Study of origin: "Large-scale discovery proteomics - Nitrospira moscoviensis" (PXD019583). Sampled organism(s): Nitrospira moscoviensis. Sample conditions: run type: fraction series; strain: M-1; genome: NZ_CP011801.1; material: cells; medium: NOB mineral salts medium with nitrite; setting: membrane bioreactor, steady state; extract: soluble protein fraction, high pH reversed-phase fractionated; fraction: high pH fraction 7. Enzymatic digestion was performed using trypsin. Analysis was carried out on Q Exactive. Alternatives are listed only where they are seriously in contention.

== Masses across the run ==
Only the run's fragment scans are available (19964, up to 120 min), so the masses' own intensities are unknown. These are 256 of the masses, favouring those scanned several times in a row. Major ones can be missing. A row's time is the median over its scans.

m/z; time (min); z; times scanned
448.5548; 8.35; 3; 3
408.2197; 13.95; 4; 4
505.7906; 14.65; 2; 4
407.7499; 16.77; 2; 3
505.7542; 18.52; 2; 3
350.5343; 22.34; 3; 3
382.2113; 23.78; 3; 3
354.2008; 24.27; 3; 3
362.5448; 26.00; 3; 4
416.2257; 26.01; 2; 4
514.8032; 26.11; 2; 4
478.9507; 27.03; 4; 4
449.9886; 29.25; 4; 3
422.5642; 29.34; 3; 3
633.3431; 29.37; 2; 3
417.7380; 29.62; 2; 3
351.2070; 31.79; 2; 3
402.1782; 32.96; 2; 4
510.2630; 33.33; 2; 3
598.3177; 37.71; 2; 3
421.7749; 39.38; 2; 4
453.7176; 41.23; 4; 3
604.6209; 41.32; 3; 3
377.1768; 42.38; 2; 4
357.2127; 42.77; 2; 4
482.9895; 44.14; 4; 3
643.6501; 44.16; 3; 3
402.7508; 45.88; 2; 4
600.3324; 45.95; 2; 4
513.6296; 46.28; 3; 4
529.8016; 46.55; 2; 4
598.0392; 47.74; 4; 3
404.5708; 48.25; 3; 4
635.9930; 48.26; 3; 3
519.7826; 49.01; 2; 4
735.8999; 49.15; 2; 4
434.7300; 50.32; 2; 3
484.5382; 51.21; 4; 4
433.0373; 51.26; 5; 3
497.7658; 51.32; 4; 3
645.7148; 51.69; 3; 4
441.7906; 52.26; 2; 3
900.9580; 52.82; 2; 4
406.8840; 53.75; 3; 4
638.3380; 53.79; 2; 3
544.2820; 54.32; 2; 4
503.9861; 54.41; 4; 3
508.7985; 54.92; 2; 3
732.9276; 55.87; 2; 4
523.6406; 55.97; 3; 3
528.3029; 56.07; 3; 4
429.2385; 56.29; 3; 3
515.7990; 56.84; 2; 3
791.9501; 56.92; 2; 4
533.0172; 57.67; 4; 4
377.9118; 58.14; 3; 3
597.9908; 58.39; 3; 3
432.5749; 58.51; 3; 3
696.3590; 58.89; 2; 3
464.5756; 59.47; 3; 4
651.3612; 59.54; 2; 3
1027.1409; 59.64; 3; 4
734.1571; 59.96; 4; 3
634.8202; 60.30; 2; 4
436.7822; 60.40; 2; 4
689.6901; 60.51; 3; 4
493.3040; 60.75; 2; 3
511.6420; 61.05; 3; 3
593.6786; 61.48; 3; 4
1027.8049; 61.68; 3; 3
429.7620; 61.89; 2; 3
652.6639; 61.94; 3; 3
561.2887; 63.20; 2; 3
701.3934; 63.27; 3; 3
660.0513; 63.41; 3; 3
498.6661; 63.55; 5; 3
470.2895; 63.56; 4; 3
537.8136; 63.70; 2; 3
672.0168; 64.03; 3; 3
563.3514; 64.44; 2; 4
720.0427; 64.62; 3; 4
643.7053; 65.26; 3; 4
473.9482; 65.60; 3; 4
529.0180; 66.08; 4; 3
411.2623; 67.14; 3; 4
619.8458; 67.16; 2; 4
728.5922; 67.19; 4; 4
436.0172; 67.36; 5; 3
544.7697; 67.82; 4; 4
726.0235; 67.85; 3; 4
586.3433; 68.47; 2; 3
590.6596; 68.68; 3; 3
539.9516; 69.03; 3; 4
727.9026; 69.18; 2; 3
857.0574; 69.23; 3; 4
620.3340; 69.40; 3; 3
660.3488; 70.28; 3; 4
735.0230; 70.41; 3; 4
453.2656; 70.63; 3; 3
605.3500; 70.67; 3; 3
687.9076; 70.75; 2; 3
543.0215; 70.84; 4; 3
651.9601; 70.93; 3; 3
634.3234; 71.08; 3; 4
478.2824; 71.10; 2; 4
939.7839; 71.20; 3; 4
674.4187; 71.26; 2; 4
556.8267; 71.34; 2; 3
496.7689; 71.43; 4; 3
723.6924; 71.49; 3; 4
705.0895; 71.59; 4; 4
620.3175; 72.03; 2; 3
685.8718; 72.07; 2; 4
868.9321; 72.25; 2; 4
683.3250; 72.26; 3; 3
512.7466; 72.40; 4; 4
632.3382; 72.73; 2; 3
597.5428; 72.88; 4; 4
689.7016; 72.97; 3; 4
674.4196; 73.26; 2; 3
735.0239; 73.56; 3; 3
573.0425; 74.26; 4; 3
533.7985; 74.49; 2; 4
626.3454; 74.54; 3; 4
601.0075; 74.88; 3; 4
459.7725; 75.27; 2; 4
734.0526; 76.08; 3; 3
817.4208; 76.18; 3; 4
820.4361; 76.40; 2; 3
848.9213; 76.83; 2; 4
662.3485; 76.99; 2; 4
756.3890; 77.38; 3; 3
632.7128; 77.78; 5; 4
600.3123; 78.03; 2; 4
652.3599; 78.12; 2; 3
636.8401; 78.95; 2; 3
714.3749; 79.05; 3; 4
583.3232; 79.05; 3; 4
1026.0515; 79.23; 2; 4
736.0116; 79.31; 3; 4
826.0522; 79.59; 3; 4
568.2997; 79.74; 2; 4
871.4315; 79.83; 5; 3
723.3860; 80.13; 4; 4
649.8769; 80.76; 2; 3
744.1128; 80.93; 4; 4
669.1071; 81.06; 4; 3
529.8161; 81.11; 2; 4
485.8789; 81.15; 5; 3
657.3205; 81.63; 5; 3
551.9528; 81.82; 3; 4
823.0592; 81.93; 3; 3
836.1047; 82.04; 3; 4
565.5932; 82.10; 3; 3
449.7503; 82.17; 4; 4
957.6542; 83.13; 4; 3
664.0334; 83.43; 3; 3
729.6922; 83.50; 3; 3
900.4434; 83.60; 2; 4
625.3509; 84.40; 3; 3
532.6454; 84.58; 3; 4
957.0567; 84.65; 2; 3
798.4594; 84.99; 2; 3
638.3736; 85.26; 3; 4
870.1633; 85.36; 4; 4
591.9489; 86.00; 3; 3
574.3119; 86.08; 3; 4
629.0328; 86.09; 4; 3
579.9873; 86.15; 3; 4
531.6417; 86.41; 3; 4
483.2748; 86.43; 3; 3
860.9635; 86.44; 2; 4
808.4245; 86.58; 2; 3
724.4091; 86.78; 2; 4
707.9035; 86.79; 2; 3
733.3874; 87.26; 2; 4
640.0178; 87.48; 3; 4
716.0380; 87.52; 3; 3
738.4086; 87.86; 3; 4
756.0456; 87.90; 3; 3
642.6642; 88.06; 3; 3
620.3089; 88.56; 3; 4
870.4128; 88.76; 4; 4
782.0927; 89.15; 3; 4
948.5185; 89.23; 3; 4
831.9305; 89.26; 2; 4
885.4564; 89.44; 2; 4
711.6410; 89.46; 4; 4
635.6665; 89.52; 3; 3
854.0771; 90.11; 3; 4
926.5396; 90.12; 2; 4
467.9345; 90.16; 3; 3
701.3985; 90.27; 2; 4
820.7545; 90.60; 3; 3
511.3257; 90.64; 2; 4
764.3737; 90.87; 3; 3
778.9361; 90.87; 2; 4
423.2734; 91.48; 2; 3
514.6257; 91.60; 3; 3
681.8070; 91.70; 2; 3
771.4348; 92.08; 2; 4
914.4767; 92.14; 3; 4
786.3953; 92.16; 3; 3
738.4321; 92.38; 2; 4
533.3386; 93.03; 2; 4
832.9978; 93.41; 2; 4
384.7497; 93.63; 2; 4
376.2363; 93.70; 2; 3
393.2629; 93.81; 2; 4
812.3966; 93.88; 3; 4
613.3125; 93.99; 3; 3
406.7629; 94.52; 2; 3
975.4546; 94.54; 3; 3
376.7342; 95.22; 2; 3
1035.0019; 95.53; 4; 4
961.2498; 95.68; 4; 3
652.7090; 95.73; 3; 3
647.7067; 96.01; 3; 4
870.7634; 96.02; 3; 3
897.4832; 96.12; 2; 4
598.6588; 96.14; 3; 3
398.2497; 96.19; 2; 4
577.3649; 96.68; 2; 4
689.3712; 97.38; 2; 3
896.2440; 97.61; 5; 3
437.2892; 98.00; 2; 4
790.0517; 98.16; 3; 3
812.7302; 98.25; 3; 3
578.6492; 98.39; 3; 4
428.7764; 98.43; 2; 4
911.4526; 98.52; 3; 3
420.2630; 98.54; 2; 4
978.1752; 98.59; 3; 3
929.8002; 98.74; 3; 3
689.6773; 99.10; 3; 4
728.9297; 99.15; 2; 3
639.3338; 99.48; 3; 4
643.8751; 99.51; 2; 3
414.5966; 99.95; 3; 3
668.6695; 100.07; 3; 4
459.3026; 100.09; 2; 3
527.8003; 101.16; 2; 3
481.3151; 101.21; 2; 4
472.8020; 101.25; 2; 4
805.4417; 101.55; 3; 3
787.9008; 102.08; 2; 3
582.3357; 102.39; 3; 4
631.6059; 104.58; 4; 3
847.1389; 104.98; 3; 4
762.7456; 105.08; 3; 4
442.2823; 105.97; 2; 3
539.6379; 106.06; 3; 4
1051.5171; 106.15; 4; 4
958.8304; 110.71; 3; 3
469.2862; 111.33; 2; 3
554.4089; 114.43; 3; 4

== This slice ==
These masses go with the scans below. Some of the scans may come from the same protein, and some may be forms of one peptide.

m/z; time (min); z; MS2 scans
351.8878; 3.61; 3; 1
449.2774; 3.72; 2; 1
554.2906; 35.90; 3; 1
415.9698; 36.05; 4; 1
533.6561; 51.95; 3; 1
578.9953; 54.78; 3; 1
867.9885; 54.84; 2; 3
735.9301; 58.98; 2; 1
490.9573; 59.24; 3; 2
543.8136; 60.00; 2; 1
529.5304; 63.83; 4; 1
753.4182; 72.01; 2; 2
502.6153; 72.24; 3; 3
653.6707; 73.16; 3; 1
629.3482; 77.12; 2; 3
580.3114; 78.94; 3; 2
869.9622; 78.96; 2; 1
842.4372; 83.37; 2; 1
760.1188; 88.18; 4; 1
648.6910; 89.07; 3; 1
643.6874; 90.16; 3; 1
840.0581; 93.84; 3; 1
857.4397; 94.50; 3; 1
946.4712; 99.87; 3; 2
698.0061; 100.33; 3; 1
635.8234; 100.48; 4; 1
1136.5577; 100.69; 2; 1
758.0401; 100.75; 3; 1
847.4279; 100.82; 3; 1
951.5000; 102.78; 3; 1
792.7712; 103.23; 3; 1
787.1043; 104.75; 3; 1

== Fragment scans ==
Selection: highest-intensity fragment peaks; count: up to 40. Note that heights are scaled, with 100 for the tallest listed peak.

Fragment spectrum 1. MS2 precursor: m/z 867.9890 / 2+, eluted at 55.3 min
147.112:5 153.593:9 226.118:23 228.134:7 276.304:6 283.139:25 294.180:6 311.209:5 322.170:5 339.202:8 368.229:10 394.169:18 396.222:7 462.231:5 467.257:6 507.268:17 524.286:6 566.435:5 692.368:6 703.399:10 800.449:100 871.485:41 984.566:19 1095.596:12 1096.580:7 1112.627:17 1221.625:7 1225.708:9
Likeliest peptide: VQGPQIQIAPPVTSATK - very strong, 99%
Interpreted peaks: 147.112 y1, 226.118 int. PQ, 228.134 b2, 283.139 int. QGP, 294.180 int. PPV, 339.202 int. PQI, 396.222 int. GPQI, 467.257 int. PQIQ, 507.268 y5, 703.399 y7, 800.449 y8, 871.485 y9, 984.566 y10, 1095.596 y11-17, 1112.627 y11, 1225.708 y12

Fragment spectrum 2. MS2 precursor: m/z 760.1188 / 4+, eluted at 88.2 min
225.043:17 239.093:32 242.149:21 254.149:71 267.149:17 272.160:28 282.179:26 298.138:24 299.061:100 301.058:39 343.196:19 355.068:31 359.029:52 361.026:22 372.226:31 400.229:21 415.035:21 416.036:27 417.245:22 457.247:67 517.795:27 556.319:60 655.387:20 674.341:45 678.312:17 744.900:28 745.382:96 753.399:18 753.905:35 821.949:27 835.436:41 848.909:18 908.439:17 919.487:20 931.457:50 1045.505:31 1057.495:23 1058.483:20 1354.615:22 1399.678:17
Likeliest peptide: ATVAPAIQHGGHGMAPAEFFNWAQELER via the M+2 peak - strong, 90%
Interpreted peaks: 254.149 b3-18, 272.160 b3, 282.179 int. PAI, 298.138 int. PAE, 343.196 b4, 417.245 y3, 674.341 y5, 678.312 y17^3+, 745.382 y6, 848.909 b18^2+, 931.457 y7, 1045.505 y8, 1399.678 b15

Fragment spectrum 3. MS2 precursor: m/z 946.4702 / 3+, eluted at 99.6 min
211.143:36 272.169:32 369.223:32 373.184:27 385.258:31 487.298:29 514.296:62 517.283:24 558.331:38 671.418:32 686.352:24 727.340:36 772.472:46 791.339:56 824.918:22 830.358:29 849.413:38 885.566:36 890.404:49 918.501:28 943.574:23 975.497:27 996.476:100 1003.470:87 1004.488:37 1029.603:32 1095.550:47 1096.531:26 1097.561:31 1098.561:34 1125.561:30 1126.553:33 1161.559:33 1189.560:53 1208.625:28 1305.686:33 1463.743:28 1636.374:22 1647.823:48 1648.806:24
Likeliest peptide: RTDVGM[Oxidation]DVLWPSTGPLVFYGDELPR via the M+1 peak - very strong, 99%
Interpreted peaks: 211.143 int. PL, 272.169 y2, 373.184 b3, 385.258 y3, 514.296 y4, 686.352 y6, 727.340 b7-64, 791.339 b7, 849.413 y7, 890.404 b8, 975.497 a9, 996.476 y8, 1003.470 b9, 1095.550 y9, 1125.561 b10-64, 1189.560 b10, 1208.625 y10, 1305.686 y11, 1463.743 y13, 1647.823 y15

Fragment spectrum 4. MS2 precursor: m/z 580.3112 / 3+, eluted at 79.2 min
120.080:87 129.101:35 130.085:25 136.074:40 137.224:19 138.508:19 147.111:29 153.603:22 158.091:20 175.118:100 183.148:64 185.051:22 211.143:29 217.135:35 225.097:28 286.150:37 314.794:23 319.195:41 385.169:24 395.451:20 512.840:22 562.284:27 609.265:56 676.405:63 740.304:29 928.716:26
Likeliest peptide: SHPDTAMLPIIMLTAK - strong, 90%
Interpreted peaks: 129.101 y1-18, 130.085 y1-17, 147.111 y1, 225.097 b2, 319.195 y3, 385.169 int. PDTA, 609.265 b6, 676.405 y6, 740.304 b7

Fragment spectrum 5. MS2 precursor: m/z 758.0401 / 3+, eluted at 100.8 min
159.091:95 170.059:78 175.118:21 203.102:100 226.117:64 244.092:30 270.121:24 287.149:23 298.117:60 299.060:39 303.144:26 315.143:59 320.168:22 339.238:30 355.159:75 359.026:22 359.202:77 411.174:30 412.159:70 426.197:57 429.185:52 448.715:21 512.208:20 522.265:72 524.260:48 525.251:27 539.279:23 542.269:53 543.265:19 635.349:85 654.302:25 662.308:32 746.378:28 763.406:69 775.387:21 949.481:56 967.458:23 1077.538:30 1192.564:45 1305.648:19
Likeliest peptide: QWNLPQEAIDQWQLYRPS - very strong, 99%
Interpreted peaks: 159.091 imm. W, 203.102 y2, 226.117 int. PQ, 244.092 int. DQ, 287.149 a2, 298.117 b2-17, 315.143 b2, 320.168 int. YR, 355.159 int. PQE, 359.202 y3, 411.174 b3-18, 412.159 b3-17, 426.197 int. PQEA, 429.185 b3, 522.265 y4, 524.260 b4-18, 539.279 y8^2+, 542.269 b4, 635.349 y5, 654.302 int. PQEAID, 746.378 y6-17, 763.406 y6, 949.481 y7, 967.458 b8, 1077.538 y8, 1192.564 y9, 1305.648 y10

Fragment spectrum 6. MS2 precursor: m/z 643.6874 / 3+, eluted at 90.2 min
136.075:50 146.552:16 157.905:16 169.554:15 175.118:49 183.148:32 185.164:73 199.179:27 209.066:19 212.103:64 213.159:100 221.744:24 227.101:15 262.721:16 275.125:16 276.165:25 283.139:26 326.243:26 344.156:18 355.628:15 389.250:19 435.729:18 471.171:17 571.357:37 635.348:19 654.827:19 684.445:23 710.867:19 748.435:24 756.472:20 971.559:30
Likeliest peptide: VLIIDPNQTDALM[Oxidation]VLTR via the M+1 peak - strong, 90%
Interpreted peaks: 175.118 y1, 185.164 a2, 213.159 b2, 276.165 y2, 326.243 b3, 344.156 int. NQT, 389.250 y3, 571.357 y5-64, 635.348 y5, 748.435 y6

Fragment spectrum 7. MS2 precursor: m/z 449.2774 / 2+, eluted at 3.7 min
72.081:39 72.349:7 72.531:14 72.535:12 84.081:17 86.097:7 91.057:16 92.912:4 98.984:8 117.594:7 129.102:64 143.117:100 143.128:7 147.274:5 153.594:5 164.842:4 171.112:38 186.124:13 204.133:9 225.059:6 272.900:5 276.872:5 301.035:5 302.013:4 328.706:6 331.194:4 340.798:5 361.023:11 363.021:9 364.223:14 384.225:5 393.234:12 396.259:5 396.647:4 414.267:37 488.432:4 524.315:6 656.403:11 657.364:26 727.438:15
Likeliest peptide: AVAGGKPLGK - strong, 90%
Interpreted peaks: 72.081 imm. V, 84.081 imm. K-17, 86.097 imm. L/I, 129.102 y1-18, 143.117 a2, 171.112 b2, 186.124 y2-18, 204.133 y2, 328.706 y7^2+, 364.223 y8^2+, 396.259 y4-18, 414.267 y4, 656.403 y7, 727.438 y8

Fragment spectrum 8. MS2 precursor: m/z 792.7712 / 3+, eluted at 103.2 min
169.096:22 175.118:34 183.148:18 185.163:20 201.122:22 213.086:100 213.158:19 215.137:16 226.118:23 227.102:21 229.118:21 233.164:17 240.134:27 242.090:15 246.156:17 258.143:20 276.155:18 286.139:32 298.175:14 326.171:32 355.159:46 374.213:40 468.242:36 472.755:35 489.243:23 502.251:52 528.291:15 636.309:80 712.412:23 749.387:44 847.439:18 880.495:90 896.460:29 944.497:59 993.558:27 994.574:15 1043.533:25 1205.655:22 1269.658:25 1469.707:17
Likeliest peptide: VLEPQELLALPDLPAALM[Oxidation]QAAR via the M+1 peak - strong, 90%
Interpreted peaks: 175.118 y1, 185.163 a2, 213.158 b2, 240.134 int. PAA, 246.156 y2, 326.171 int. LPD, 355.159 int. EPQ, 468.242 int. LEPQ, 472.755 y9^2+, 528.291 y5-64, 712.412 y7-64, 847.439 y8, 880.495 y9-64, 944.497 y9, 993.558 b9, 1205.655 y12-64, 1269.658 y12

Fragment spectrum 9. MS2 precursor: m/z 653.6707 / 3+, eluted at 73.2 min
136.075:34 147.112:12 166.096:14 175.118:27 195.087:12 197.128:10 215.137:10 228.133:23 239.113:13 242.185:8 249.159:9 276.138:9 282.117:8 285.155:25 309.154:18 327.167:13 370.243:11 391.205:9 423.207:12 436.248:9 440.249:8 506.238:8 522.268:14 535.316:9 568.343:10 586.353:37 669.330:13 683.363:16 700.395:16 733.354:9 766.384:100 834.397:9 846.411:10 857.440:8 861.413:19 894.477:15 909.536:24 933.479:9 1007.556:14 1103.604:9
Likeliest peptide: M[Oxidation]KFFLYADNLNPTQLK - strong, 90%
Interpreted peaks: 136.075 imm. Y, 147.112 y1, 242.185 y2-18, 276.138 b2, 309.154 int. PTQ-18, 327.167 int. PTQ, 370.243 y3-18, 423.207 b3, 440.249 int. PTQL, 568.343 y5-18, 586.353 y5, 683.363 b5, 700.395 y6, 846.411 b6
Likely also present: ELGHSINTVLKPFFAER (3+, m/z 653.35): 175.118 y1, 522.268 y4, 669.330 y5, 766.384 y6, 894.477 y7, 1007.556 y8

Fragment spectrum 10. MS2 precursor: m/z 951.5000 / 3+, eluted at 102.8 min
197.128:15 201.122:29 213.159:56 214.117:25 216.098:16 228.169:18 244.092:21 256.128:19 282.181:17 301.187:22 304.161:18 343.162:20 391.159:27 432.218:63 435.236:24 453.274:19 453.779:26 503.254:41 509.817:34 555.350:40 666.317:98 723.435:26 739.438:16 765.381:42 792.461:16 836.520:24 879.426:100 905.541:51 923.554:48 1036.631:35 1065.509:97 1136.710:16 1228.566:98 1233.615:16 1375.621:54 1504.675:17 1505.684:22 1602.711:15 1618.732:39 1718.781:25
Likeliest peptide: LVVKDPALSLVVNEFYWNVYAGAER - very strong, 99%
Interpreted peaks: 201.122 int. LS, 213.159 b2, 214.117 int. VN, 216.098 int. NE-28, 228.169 int. VK, 244.092 int. NE, 282.181 int. PAL, 304.161 y2, 343.162 int. VNE, 391.159 int. NEF, 432.218 y4, 453.274 b9-18^2+, 503.254 y5, 509.817 b10-18^2+, 555.350 b5, 666.317 y6, 723.435 b7, 739.438 b14^2+, 765.381 y7, 836.520 b8, 879.426 y8, 905.541 b9-18, 923.554 b9, 1036.631 b10, 1065.509 y9, 1228.566 y10, 1375.621 y11, 1504.675 y12, 1505.684 y12 M+1, 1618.732 y13

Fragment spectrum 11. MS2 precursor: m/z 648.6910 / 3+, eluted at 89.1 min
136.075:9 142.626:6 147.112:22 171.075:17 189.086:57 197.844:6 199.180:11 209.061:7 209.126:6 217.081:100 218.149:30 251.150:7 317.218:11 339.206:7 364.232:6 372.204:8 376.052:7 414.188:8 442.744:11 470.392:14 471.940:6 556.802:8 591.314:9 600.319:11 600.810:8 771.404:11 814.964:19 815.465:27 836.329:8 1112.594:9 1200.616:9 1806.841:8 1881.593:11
Likeliest peptide: SEVPC[Carbamidomethyl]RPLFLLDSLVAK - strong, 90%
Interpreted peaks: 147.112 y1, 189.086 a2, 217.081 b2, 218.149 y2, 317.218 y3, 414.188 int. PC[Carbamidomethyl]R, 591.314 b10-18^2+, 600.319 b10^2+, 814.964 y14^2+, 815.465 y14^2+ M+1

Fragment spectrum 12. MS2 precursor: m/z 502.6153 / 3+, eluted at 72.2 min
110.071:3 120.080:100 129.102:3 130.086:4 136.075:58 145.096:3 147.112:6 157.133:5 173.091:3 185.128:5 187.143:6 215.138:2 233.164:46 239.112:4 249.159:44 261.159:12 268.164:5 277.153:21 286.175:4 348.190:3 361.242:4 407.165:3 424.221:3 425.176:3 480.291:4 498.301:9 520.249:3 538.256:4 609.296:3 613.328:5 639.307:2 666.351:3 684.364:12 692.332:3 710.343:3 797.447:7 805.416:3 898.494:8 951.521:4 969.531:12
Likeliest peptide: FLYLATLADHTIK - very strong, 99%
Interpreted peaks: 110.071 imm. H, 120.080 imm. F, 129.102 y1-18, 130.086 y1-17, 136.075 imm. Y, 145.096 int. AT-28, 147.112 y1, 157.133 int. LA-28, 173.091 int. AT, 185.128 int. LA, 187.143 int. TL-28, 215.138 int. TL, 233.164 a2, 239.112 int. HT, 249.159 int. LY-28, 261.159 b2, 268.164 int. LAT-18, 277.153 int. LY, 286.175 int. LAT, 348.190 int. YLA, 361.242 y3, 424.221 b3, 425.176 int. ADHT, 480.291 y4-18, 498.301 y4, 613.328 y5, 666.351 y6-18, 684.364 y6, 797.447 y7, 898.494 y8, 951.521 y9-18, 969.531 y9

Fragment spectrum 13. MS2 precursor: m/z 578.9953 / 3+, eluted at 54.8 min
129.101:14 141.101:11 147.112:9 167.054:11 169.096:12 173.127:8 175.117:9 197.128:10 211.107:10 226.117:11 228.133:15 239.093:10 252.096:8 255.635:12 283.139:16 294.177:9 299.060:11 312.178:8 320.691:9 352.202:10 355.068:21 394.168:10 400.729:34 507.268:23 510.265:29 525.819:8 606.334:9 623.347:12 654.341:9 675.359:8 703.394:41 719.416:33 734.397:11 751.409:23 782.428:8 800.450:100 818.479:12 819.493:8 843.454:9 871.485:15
The same neutral mass as scan 1, at another charge and at about the same time. The peaks in common include scan 1's b2, y1, y5, y7, y8 and y9.
Likeliest peptide: VQGPQIQIAPPVTSATK - very strong, 99%
Interpreted peaks: 129.101 y1-18, 141.101 int. AP-28, 147.112 y1, 169.096 int. AP, 197.128 int. PV, 211.107 b2-17, 226.117 int. PQ, 228.133 b2, 283.139 int. QGP, 294.177 int. PPV, 352.202 y7^2+, 400.729 y8^2+, 507.268 y5, 510.265 b5, 606.334 y6, 623.347 b6, 703.394 y7, 751.409 b7, 782.428 y8-18, 800.450 y8, 871.485 y9

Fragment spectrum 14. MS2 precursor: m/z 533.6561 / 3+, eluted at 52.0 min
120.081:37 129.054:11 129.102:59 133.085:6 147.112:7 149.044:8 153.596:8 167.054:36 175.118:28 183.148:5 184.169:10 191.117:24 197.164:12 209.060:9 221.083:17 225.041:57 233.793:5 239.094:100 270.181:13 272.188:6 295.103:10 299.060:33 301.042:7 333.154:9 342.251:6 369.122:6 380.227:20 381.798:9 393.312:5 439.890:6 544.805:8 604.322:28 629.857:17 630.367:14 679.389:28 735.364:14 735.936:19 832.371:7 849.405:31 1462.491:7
Likeliest peptide: KLVGILTDTDIVRR - very strong, 99%
Interpreted peaks: 175.118 y1, 272.188 y4^2+, 380.227 y6^2+, 544.805 y9^2+, 629.857 y11^2+, 679.389 y12^2+, 735.936 y13^2+

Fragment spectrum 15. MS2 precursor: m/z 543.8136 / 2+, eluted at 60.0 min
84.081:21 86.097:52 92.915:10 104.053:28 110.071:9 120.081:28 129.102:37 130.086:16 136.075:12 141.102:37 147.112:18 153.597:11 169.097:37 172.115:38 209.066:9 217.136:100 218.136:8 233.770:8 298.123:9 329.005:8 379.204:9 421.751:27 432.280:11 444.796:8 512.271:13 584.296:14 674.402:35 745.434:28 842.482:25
Likeliest peptide: MLPALETLAK - very strong, 99%
Interpreted peaks: 84.081 imm. K-17, 86.097 imm. L/I, 104.053 imm. M, 129.102 y1-18, 130.086 y1-17, 141.102 int. PA-28, 147.112 y1, 169.097 int. PA, 217.136 a2, 421.751 y8^2+, 432.280 y4, 512.271 int. PALET, 674.402 y6, 745.434 y7, 842.482 y8

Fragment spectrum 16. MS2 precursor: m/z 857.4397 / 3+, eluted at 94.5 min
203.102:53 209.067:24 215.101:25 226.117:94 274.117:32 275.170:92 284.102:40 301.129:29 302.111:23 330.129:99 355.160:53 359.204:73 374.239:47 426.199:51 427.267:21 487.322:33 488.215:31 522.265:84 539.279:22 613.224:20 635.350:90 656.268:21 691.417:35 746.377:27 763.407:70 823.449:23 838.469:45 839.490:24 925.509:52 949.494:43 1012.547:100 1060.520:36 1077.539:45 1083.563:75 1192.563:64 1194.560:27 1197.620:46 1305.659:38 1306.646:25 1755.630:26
Compared with scan 5, this peptide measures about 298.20 Da heavier. Recurring here: that scan's y4, y5, y6, y7, y8, y8^2+, y9 and y10.
Likeliest peptide: GLKQWNLPQEAIDQWQLYRPS - very strong, 99%
Interpreted peaks: 203.102 y2, 355.160 int. PQE, 359.204 y3, 426.199 int. PQEA, 427.267 b4, 522.265 y4, 539.279 y8^2+, 635.350 y5, 746.377 y6-17, 763.407 y6, 823.449 b7-17, 949.494 y7, 1060.520 y8-17, 1077.539 y8, 1192.563 y9, 1305.659 y10

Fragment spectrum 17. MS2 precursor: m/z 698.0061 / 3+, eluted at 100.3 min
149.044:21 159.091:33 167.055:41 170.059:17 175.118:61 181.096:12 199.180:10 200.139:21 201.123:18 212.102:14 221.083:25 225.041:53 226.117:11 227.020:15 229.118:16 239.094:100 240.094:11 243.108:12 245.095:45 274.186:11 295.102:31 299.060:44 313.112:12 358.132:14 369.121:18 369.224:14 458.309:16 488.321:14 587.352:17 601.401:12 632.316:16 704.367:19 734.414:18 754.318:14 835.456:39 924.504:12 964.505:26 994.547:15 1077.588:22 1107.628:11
Likeliest peptide: WNNDQLPM[Oxidation]IETFEALVR - very strong, 99%
Interpreted peaks: 159.091 imm. W, 175.118 y1, 274.186 y2, 358.132 int. NDQ, 458.309 y4, 587.352 y5, 734.414 y6, 754.318 b6-17, 835.456 y7, 964.505 y8, 1077.588 y9

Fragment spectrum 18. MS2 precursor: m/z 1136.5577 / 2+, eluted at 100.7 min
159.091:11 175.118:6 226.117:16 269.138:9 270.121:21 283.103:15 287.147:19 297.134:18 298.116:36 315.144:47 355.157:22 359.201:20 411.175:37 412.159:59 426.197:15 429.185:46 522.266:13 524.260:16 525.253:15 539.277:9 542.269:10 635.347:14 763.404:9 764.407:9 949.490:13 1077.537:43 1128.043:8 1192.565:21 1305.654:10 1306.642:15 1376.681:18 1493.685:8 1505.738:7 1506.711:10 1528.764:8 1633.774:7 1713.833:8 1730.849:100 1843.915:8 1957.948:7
The same neutral mass as scan 5, at another charge and at about the same time. The peaks in common include scan 5's y3, y4, y5, y6, y7, y8, y9 and y10.
Likeliest peptide: QWNLPQEAIDQWQLYRPS - very strong, 99%
Interpreted peaks: 159.091 imm. W, 226.117 int. PQ, 287.147 a2, 297.134 b2-18, 298.116 b2-17, 315.144 b2, 355.157 int. PQE, 359.201 y3, 411.175 b3-18, 412.159 b3-17, 426.197 int. PQEA, 429.185 b3, 522.266 y4, 524.260 b4-18, 525.253 b4-17, 539.277 int. PQEAI, 542.269 b4, 635.347 y5, 763.404 y6, 949.490 y7, 1077.537 y8, 1128.043 p-17^2+, 1192.565 y9, 1305.654 y10, 1376.681 y11, 1505.738 y12, 1633.774 y13, 1713.833 y14-17, 1730.849 y14, 1843.915 y15, 1957.948 y16

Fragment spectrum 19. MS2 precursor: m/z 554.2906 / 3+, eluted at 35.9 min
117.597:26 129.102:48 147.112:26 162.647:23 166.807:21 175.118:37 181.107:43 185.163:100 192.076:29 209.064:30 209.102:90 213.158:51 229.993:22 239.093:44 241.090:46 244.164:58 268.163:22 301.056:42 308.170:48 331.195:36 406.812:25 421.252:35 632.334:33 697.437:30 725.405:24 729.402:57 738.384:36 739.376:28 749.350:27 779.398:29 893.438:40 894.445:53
Likeliest peptide: AHVLIHC[Carbamidomethyl]TPIGMSPK - very strong, 99%
Interpreted peaks: 129.102 y1-18, 147.112 y1, 181.107 a2, 209.102 b2, 244.164 y2, 268.163 int. PIG, 308.170 b3, 331.195 y3, 421.252 b4, 632.334 y6, 729.402 y7

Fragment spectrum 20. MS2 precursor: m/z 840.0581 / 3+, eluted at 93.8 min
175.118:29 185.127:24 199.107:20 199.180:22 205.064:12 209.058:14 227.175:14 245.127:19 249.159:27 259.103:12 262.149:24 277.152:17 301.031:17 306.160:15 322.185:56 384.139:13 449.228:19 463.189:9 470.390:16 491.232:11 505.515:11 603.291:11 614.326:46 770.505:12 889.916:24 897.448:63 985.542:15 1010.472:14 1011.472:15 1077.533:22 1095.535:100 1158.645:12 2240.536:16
Likeliest peptide: LALSNGMEMGGFSQPTPADYLYR - weak, 60%; alternatively none of these - weak, 40%
Interpreted peaks: 175.118 y1, 185.127 b2, 199.107 int. PT, 249.159 int. YL-28, 259.103 int. SNG, 277.152 int. YL, 449.228 y7^2+, 491.232 y8-17^2+, 603.291 y10-18^2+, 614.326 y4, 897.448 y7, 1077.533 y9-18, 1095.535 y9

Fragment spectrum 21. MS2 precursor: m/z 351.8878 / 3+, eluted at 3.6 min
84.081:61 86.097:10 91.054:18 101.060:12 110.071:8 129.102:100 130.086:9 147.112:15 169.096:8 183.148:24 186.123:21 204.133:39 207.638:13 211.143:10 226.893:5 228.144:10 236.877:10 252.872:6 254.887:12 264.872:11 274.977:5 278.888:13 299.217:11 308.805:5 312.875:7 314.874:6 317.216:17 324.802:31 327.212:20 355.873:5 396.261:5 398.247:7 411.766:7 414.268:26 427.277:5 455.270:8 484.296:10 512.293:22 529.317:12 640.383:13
Against scan 7, the neutral mass is about 156.10 Da heavier. Shared peaks include that scan's y2 and y4. Moved by the same mass: that scan's b2 to 327.212 (b3 here).
Likeliest peptide: RAVAGGKPLGK - very strong, 99%
Interpreted peaks: 84.081 imm. K-17, 86.097 imm. L/I, 129.102 y1-18, 130.086 y1-17, 147.112 y1, 186.123 y2-18, 204.133 y2, 207.638 y4^2+, 228.144 b2, 299.217 a3, 317.216 y3, 327.212 b3, 396.261 y4-18, 398.247 b4, 414.268 y4, 427.277 a5, 455.270 b5, 484.296 a6, 512.293 b6, 640.383 b7

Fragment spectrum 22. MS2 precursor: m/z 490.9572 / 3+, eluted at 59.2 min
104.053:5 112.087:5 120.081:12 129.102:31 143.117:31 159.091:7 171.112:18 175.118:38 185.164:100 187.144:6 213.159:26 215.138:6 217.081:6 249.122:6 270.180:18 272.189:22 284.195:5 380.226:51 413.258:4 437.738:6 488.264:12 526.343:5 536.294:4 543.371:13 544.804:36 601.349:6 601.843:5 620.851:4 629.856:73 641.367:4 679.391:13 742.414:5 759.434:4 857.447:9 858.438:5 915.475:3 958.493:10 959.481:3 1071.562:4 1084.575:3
Compared with scan 14, the neutral mass is about 128.10 Da lighter. Shared peaks include scan 14's y1, y4^2+, y6^2+, y9^2+, y11^2+ and y12^2+.
Likeliest peptide: LVGILTDTDIVRR - very strong, 99%
Interpreted peaks: 112.087 imm. R-17, 143.117 int. GI-28, 171.112 int. GI, 175.118 y1, 185.164 a2, 187.144 int. LT-28, 213.159 b2, 215.138 int. LT, 217.081 int. TD, 270.180 b3, 272.189 y4^2+, 284.195 int. GIL, 380.226 y6^2+, 413.258 y3-17, 437.738 y7^2+, 488.264 y8^2+, 526.343 y4-17, 536.294 y9-17^2+, 543.371 y4, 544.804 y9^2+, 601.349 y10^2+, 620.851 y11-18^2+, 629.856 y11^2+, 641.367 y5-17, 679.391 y12^2+, 742.414 y6-17, 857.447 y7-17, 958.493 y8-17

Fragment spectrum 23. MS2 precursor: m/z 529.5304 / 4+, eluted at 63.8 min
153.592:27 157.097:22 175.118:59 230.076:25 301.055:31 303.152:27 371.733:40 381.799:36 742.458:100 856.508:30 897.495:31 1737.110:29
Likeliest peptide: M[Oxidation]KFFLYADNLNPTQLKR - weak, 60%; alternatively none of these - weak, 40%
Interpreted peaks: 175.118 y1, 230.076 int. DN, 371.733 y6^2+, 742.458 y6, 856.508 y7

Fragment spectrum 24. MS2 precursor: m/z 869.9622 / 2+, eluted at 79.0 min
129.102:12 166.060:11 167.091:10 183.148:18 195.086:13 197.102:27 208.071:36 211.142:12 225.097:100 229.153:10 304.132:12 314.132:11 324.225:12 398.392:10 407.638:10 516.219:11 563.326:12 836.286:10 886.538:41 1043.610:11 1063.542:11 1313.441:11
Likeliest peptide: SHPDTAMLPIIMLTAK - strong, 90%
Interpreted peaks: 129.102 y1-18, 183.148 int. LP-28, 197.102 a2, 211.142 int. LP, 225.097 b2, 304.132 int. TAM, 314.132 int. PDT, 324.225 int. LPI, 563.326 y5, 886.538 y8, 1063.542 b10

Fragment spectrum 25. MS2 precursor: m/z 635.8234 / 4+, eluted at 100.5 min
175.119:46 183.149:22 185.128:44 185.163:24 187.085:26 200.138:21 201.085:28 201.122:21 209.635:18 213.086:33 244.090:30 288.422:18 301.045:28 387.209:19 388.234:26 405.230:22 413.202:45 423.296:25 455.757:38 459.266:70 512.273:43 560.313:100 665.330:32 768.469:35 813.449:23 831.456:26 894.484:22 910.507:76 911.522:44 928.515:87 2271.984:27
Likeliest peptide: ALPDSLVWWTAEDQPGTLTAAAAR - strong, 90%
Interpreted peaks: 175.119 y1, 185.128 b2, 201.085 int. AE, 201.122 int. SL, 213.086 int. PD, 244.090 int. DQ, 388.234 y4, 413.202 int. LPDS, 455.757 y10-18^2+, 459.266 y5, 512.273 int. PDSLV, 560.313 y6, 813.449 y9-18, 831.456 y9, 910.507 y10-18, 928.515 y10

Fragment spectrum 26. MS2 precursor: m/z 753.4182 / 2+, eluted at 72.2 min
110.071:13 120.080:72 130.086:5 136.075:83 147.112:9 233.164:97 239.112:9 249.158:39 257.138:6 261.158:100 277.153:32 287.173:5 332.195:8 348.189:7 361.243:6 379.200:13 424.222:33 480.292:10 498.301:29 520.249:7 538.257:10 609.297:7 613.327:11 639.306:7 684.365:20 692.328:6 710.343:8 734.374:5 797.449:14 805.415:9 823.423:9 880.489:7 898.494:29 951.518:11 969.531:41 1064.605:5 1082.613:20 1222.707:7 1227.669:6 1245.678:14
Same neutral mass as scan 12, at another charge and at about the same time. The peaks in common include scan 12's y1, y3, y4, y5, y6, y7, y8 and y9.
Likeliest peptide: FLYLATLADHTIK - very strong, 99%
Interpreted peaks: 110.071 imm. H, 120.080 imm. F, 130.086 y1-17, 136.075 imm. Y, 147.112 y1, 233.164 a2, 239.112 int. HT, 249.158 int. LY-28, 261.158 b2, 277.153 int. LY, 348.189 int. YLA, 361.243 y3, 424.222 b3, 480.292 y4-18, 498.301 y4, 613.327 y5, 684.365 y6, 797.449 y7, 880.489 y8-18, 898.494 y8, 951.518 y9-18, 969.531 y9, 1064.605 y10-18, 1082.613 y10, 1227.669 y11-18, 1245.678 y11

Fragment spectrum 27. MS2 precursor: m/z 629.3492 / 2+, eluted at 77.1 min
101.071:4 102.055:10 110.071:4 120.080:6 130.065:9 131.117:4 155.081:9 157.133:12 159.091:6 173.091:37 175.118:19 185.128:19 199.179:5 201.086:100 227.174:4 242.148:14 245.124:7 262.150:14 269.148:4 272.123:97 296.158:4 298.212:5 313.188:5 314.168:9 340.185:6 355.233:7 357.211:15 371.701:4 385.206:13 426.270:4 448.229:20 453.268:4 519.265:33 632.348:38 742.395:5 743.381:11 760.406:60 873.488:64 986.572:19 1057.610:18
Likeliest peptide: AEALLQLAWSR - very strong, 99%
Interpreted peaks: 101.071 imm. Q, 102.055 imm. E, 157.133 int. AL-28, 159.091 imm. W, 173.091 a2, 175.118 y1, 185.128 int. AL, 199.179 int. LL-28, 201.086 b2, 227.174 int. LL, 242.148 int. LQ, 245.124 y2-17, 262.150 y2, 272.123 b3, 296.158 int. EAL-18, 298.212 int. ALL, 313.188 int. QLA, 314.168 int. EAL, 355.233 int. LLQ, 357.211 a4, 371.701 y6-18^2+, 385.206 b4, 426.270 int. ALLQ, 448.229 y3, 519.265 y4, 632.348 y5, 742.395 y6-18, 743.381 y6-17, 760.406 y6, 873.488 y7, 986.572 y8, 1057.610 y9

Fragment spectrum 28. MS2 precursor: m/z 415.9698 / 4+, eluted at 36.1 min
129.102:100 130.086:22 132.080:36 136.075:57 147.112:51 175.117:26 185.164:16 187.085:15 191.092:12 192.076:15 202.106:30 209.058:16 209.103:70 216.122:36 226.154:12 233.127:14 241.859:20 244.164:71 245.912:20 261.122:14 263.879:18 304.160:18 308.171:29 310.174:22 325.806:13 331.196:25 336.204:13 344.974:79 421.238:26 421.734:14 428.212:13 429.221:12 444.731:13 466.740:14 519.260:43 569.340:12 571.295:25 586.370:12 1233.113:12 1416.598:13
The same neutral mass as scan 19, in a different charge state and at about the same time. Shared peaks include that scan's b2, b3, y1, y2 and y3.
Likeliest peptide: AHVLIHC[Carbamidomethyl]TPIGMSPK - very strong, 99%
Interpreted peaks: 129.102 y1-18, 130.086 y1-17, 147.112 y1, 191.092 b2-18, 209.103 b2, 226.154 y2-18, 244.164 y2, 308.171 b3, 331.196 y3, 336.204 b6^2+, 466.740 b8^2+, 519.260 y5

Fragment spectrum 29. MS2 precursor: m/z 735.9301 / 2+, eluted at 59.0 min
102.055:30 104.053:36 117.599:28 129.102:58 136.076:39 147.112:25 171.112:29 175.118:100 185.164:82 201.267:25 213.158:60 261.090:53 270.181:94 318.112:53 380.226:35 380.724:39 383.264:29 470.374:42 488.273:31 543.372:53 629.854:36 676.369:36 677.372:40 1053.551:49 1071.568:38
The same neutral mass as scan 22, in a different charge state and at about the same time. Recurring here: scan 22's b2, b3, y1, y4, y6^2+ and y11^2+.
Likeliest peptide: LVGILTDTDIVRR - very strong, 99%
Interpreted peaks: 171.112 int. GI, 175.118 y1, 185.164 a2, 213.158 b2, 270.181 b3, 380.226 y6^2+, 383.264 b4, 543.372 y4, 629.854 y11^2+, 1071.568 y9-17

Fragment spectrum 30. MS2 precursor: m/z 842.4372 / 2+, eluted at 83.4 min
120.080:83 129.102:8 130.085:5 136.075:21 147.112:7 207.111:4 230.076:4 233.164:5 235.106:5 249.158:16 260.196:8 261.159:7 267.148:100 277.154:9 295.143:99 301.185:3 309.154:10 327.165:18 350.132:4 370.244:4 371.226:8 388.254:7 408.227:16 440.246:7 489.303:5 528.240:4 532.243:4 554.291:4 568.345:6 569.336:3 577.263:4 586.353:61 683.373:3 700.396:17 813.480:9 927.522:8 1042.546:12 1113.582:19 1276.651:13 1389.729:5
Compared with scan 9, this peptide measures about 275.13 Da lighter. Recurring here: that scan's y1, y5 and y6. Shifted by that mass: scan 9's b5 to 408.227 (b3 here).
Likeliest peptide: FFLYADNLNPTQLK - very strong, 99%
Interpreted peaks: 120.080 imm. F, 129.102 y1-18, 130.085 y1-17, 136.075 imm. Y, 147.112 y1, 207.111 int. YA-28, 230.076 int. DN, 233.164 int. FL-28, 235.106 int. YA, 249.158 int. LY-28, 260.196 y2, 261.159 int. FL, 267.148 a2, 277.154 int. LY, 295.143 b2, 309.154 int. PTQ-18, 327.165 int. PTQ, 350.132 int. YAD, 370.244 y3-18, 371.226 y3-17, 388.254 y3, 408.227 b3, 440.246 int. PTQL, 489.303 y4, 568.345 y5-18, 586.353 y5, 683.373 y6-17, 700.396 y6, 813.480 y7, 927.522 y8, 1042.546 y9, 1113.582 y10, 1276.651 y11, 1389.729 y12

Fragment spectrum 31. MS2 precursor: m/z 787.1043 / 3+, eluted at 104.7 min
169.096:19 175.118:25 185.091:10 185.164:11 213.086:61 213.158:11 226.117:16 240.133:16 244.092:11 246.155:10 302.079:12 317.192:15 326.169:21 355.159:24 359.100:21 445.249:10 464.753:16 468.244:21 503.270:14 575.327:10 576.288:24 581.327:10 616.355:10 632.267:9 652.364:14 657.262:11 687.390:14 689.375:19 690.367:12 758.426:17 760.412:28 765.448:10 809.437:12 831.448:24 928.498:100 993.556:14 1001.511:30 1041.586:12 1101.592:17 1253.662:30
Likeliest peptide: VLEPQELLALPDLPAALMQAAR - very strong, 99%
Interpreted peaks: 169.096 int. PA, 175.118 y1, 185.091 int. PD-28, 185.164 a2, 213.086 int. PD, 213.158 b2, 226.117 int. PQ, 240.133 int. PAA, 246.155 y2, 317.192 y3, 326.169 int. LPD, 355.159 int. EPQ, 445.249 y4, 464.753 y9^2+, 468.244 int. LEPQ, 576.288 y5, 581.327 int. PQELL, 652.364 int. PQELLA, 689.375 y6, 760.412 y7, 809.437 b7, 831.448 y8, 928.498 y9, 993.556 b9, 1041.586 y10, 1253.662 y12

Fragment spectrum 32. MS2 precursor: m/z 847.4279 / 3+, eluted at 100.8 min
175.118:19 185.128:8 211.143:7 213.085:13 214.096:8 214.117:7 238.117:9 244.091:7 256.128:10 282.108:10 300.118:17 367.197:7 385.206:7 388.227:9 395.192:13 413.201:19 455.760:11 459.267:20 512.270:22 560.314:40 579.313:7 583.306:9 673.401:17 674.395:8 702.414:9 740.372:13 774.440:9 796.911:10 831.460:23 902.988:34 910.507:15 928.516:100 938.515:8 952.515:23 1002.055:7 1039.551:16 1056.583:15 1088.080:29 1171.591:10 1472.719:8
Same neutral mass as scan 25, in a different charge state and at about the same time. The peaks in common include scan 25's b2, y1, y4, y5, y6, y9 and y10.
Likeliest peptide: ALPDSLVWWTAEDQPGTLTAAAAR - very strong, 99%
Interpreted peaks: 175.118 y1, 185.128 b2, 211.143 int. LP, 213.085 int. PD, 214.117 int. AAA, 238.117 int. PGT-18, 244.091 int. DQ, 256.128 int. PGT, 282.108 int. PDS-18, 300.118 int. PDS, 388.227 y4, 413.201 int. LPDS, 455.760 y10-18^2+, 459.267 y5, 512.270 int. PDSLV, 560.314 y6, 579.313 b6-18, 673.401 y7, 774.440 y8, 831.460 y9, 910.507 y10-18, 928.516 y10, 1039.551 y11-17, 1056.583 y11, 1171.591 y12, 1472.719 y15

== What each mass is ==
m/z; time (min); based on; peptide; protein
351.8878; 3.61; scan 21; RAVAGGKPLGK; CBS domain-containing protein (A0A0K2GB32)
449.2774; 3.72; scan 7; AVAGGKPLGK; CBS domain-containing protein (A0A0K2GB32)
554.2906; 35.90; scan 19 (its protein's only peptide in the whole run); AHVLIHC[Carbamidomethyl]TPIGMSPK; aroE (rests on one peptide)
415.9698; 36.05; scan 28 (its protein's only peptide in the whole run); AHVLIHC[Carbamidomethyl]TPIGMSPK; aroE (rests on one peptide)
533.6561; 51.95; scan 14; KLVGILTDTDIVRR; CBS domain-containing protein (A0A0K2GB32)
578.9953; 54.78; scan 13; VQGPQIQIAPPVTSATK; Uncharacterized protein (A0A0K2G824)
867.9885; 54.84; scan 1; VQGPQIQIAPPVTSATK; Uncharacterized protein (A0A0K2G824)
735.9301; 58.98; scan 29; LVGILTDTDIVRR; CBS domain-containing protein (A0A0K2GB32)
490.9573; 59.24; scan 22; LVGILTDTDIVRR; CBS domain-containing protein (A0A0K2GB32)
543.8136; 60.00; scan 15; MLPALETLAK; Uncharacterized protein (A0A0K2GJ39)
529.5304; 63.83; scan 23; M[Oxidation]KFFLYADNLNPTQLKR (uncertain); Gamma-glutamylcyclotransferase (A0A0K2GB37), if the peptide is right
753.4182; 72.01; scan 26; FLYLATLADHTIK; Gamma-glutamylcyclotransferase (A0A0K2GB37)
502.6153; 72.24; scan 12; FLYLATLADHTIK; Gamma-glutamylcyclotransferase (A0A0K2GB37)
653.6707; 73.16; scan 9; M[Oxidation]KFFLYADNLNPTQLK; Gamma-glutamylcyclotransferase (A0A0K2GB37)
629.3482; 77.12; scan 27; AEALLQLAWSR; Uncharacterized protein (A0A0K2GJ39)
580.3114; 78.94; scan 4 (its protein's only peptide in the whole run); SHPDTAMLPIIMLTAK; phoB (rests on one peptide)
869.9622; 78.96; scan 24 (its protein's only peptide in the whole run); SHPDTAMLPIIMLTAK; phoB (rests on one peptide)
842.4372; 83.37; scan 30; FFLYADNLNPTQLK; Gamma-glutamylcyclotransferase (A0A0K2GB37)
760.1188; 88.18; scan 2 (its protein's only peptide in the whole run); ATVAPAIQHGGHGMAPAEFFNWAQELER via the M+2 peak; DUF255 domain-containing protein (A0A0K2GD45) (rests on one peptide)
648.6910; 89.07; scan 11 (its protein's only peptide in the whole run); SEVPC[Carbamidomethyl]RPLFLLDSLVAK; Uncharacterized protein (A0A0K2GD88) (rests on one peptide)
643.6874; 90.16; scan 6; VLIIDPNQTDALM[Oxidation]VLTR via the M+1 peak; Uncharacterized protein (A0A0K2GJ39)
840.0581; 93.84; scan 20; LALSNGMEMGGFSQPTPADYLYR (uncertain); Uncharacterized protein (A0A0K2GJ39), if the peptide is right
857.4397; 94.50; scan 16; GLKQWNLPQEAIDQWQLYRPS; Gamma-glutamylcyclotransferase (A0A0K2GB37)
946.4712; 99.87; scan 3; RTDVGM[Oxidation]DVLWPSTGPLVFYGDELPR via the M+1 peak; Uncharacterized protein (A0A0K2GJ39)
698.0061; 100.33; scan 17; WNNDQLPM[Oxidation]IETFEALVR; Uncharacterized protein (A0A0K2GJ39)
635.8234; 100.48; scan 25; ALPDSLVWWTAEDQPGTLTAAAAR; Uncharacterized protein (A0A0K2GJ39)
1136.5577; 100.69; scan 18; QWNLPQEAIDQWQLYRPS; Gamma-glutamylcyclotransferase (A0A0K2GB37)
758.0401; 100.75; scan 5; QWNLPQEAIDQWQLYRPS; Gamma-glutamylcyclotransferase (A0A0K2GB37)
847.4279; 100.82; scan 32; ALPDSLVWWTAEDQPGTLTAAAAR; Uncharacterized protein (A0A0K2GJ39)
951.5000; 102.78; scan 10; LVVKDPALSLVVNEFYWNVYAGAER; Uncharacterized protein (A0A0K2GJ39)
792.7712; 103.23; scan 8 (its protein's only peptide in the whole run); VLEPQELLALPDLPAALM[Oxidation]QAAR via the M+1 peak; Pyridoxamine 5'-phosphate oxidase N-terminal domain-containing protein (A0A0K2GBG9) (rests on one peptide)
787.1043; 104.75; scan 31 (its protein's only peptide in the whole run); VLEPQELLALPDLPAALMQAAR; Pyridoxamine 5'-phosphate oxidase N-terminal domain-containing protein (A0A0K2GBG9) (rests on one peptide)

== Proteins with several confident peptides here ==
- Scans 3, 6, 10, 15, 17, 25, 27 and 32: 7 peptides of Uncharacterized protein (NITMOv2_4591, A0A0K2GJ39). These scans cover residues 111-135, 272-295, 312-328, 344-368, 392-401, 419-435 and 446-456 of its 566 residues. Scan 20 may belong here too.
- Scans 5, 9, 12, 16, 18, 26 and 30: 5 peptides of Gamma-glutamylcyclotransferase (NITMOv2_1740, A0A0K2GB37). These scans cover residues 1-16, 24-36 and 127-147 of its 147 residues. Scan 23 may belong here too.
- Scans 7, 14, 21, 22 and 29: 4 peptides of CBS domain-containing protein (NITMOv2_1735, A0A0K2GB32). These scans cover residues 44-67 of its 144 residues.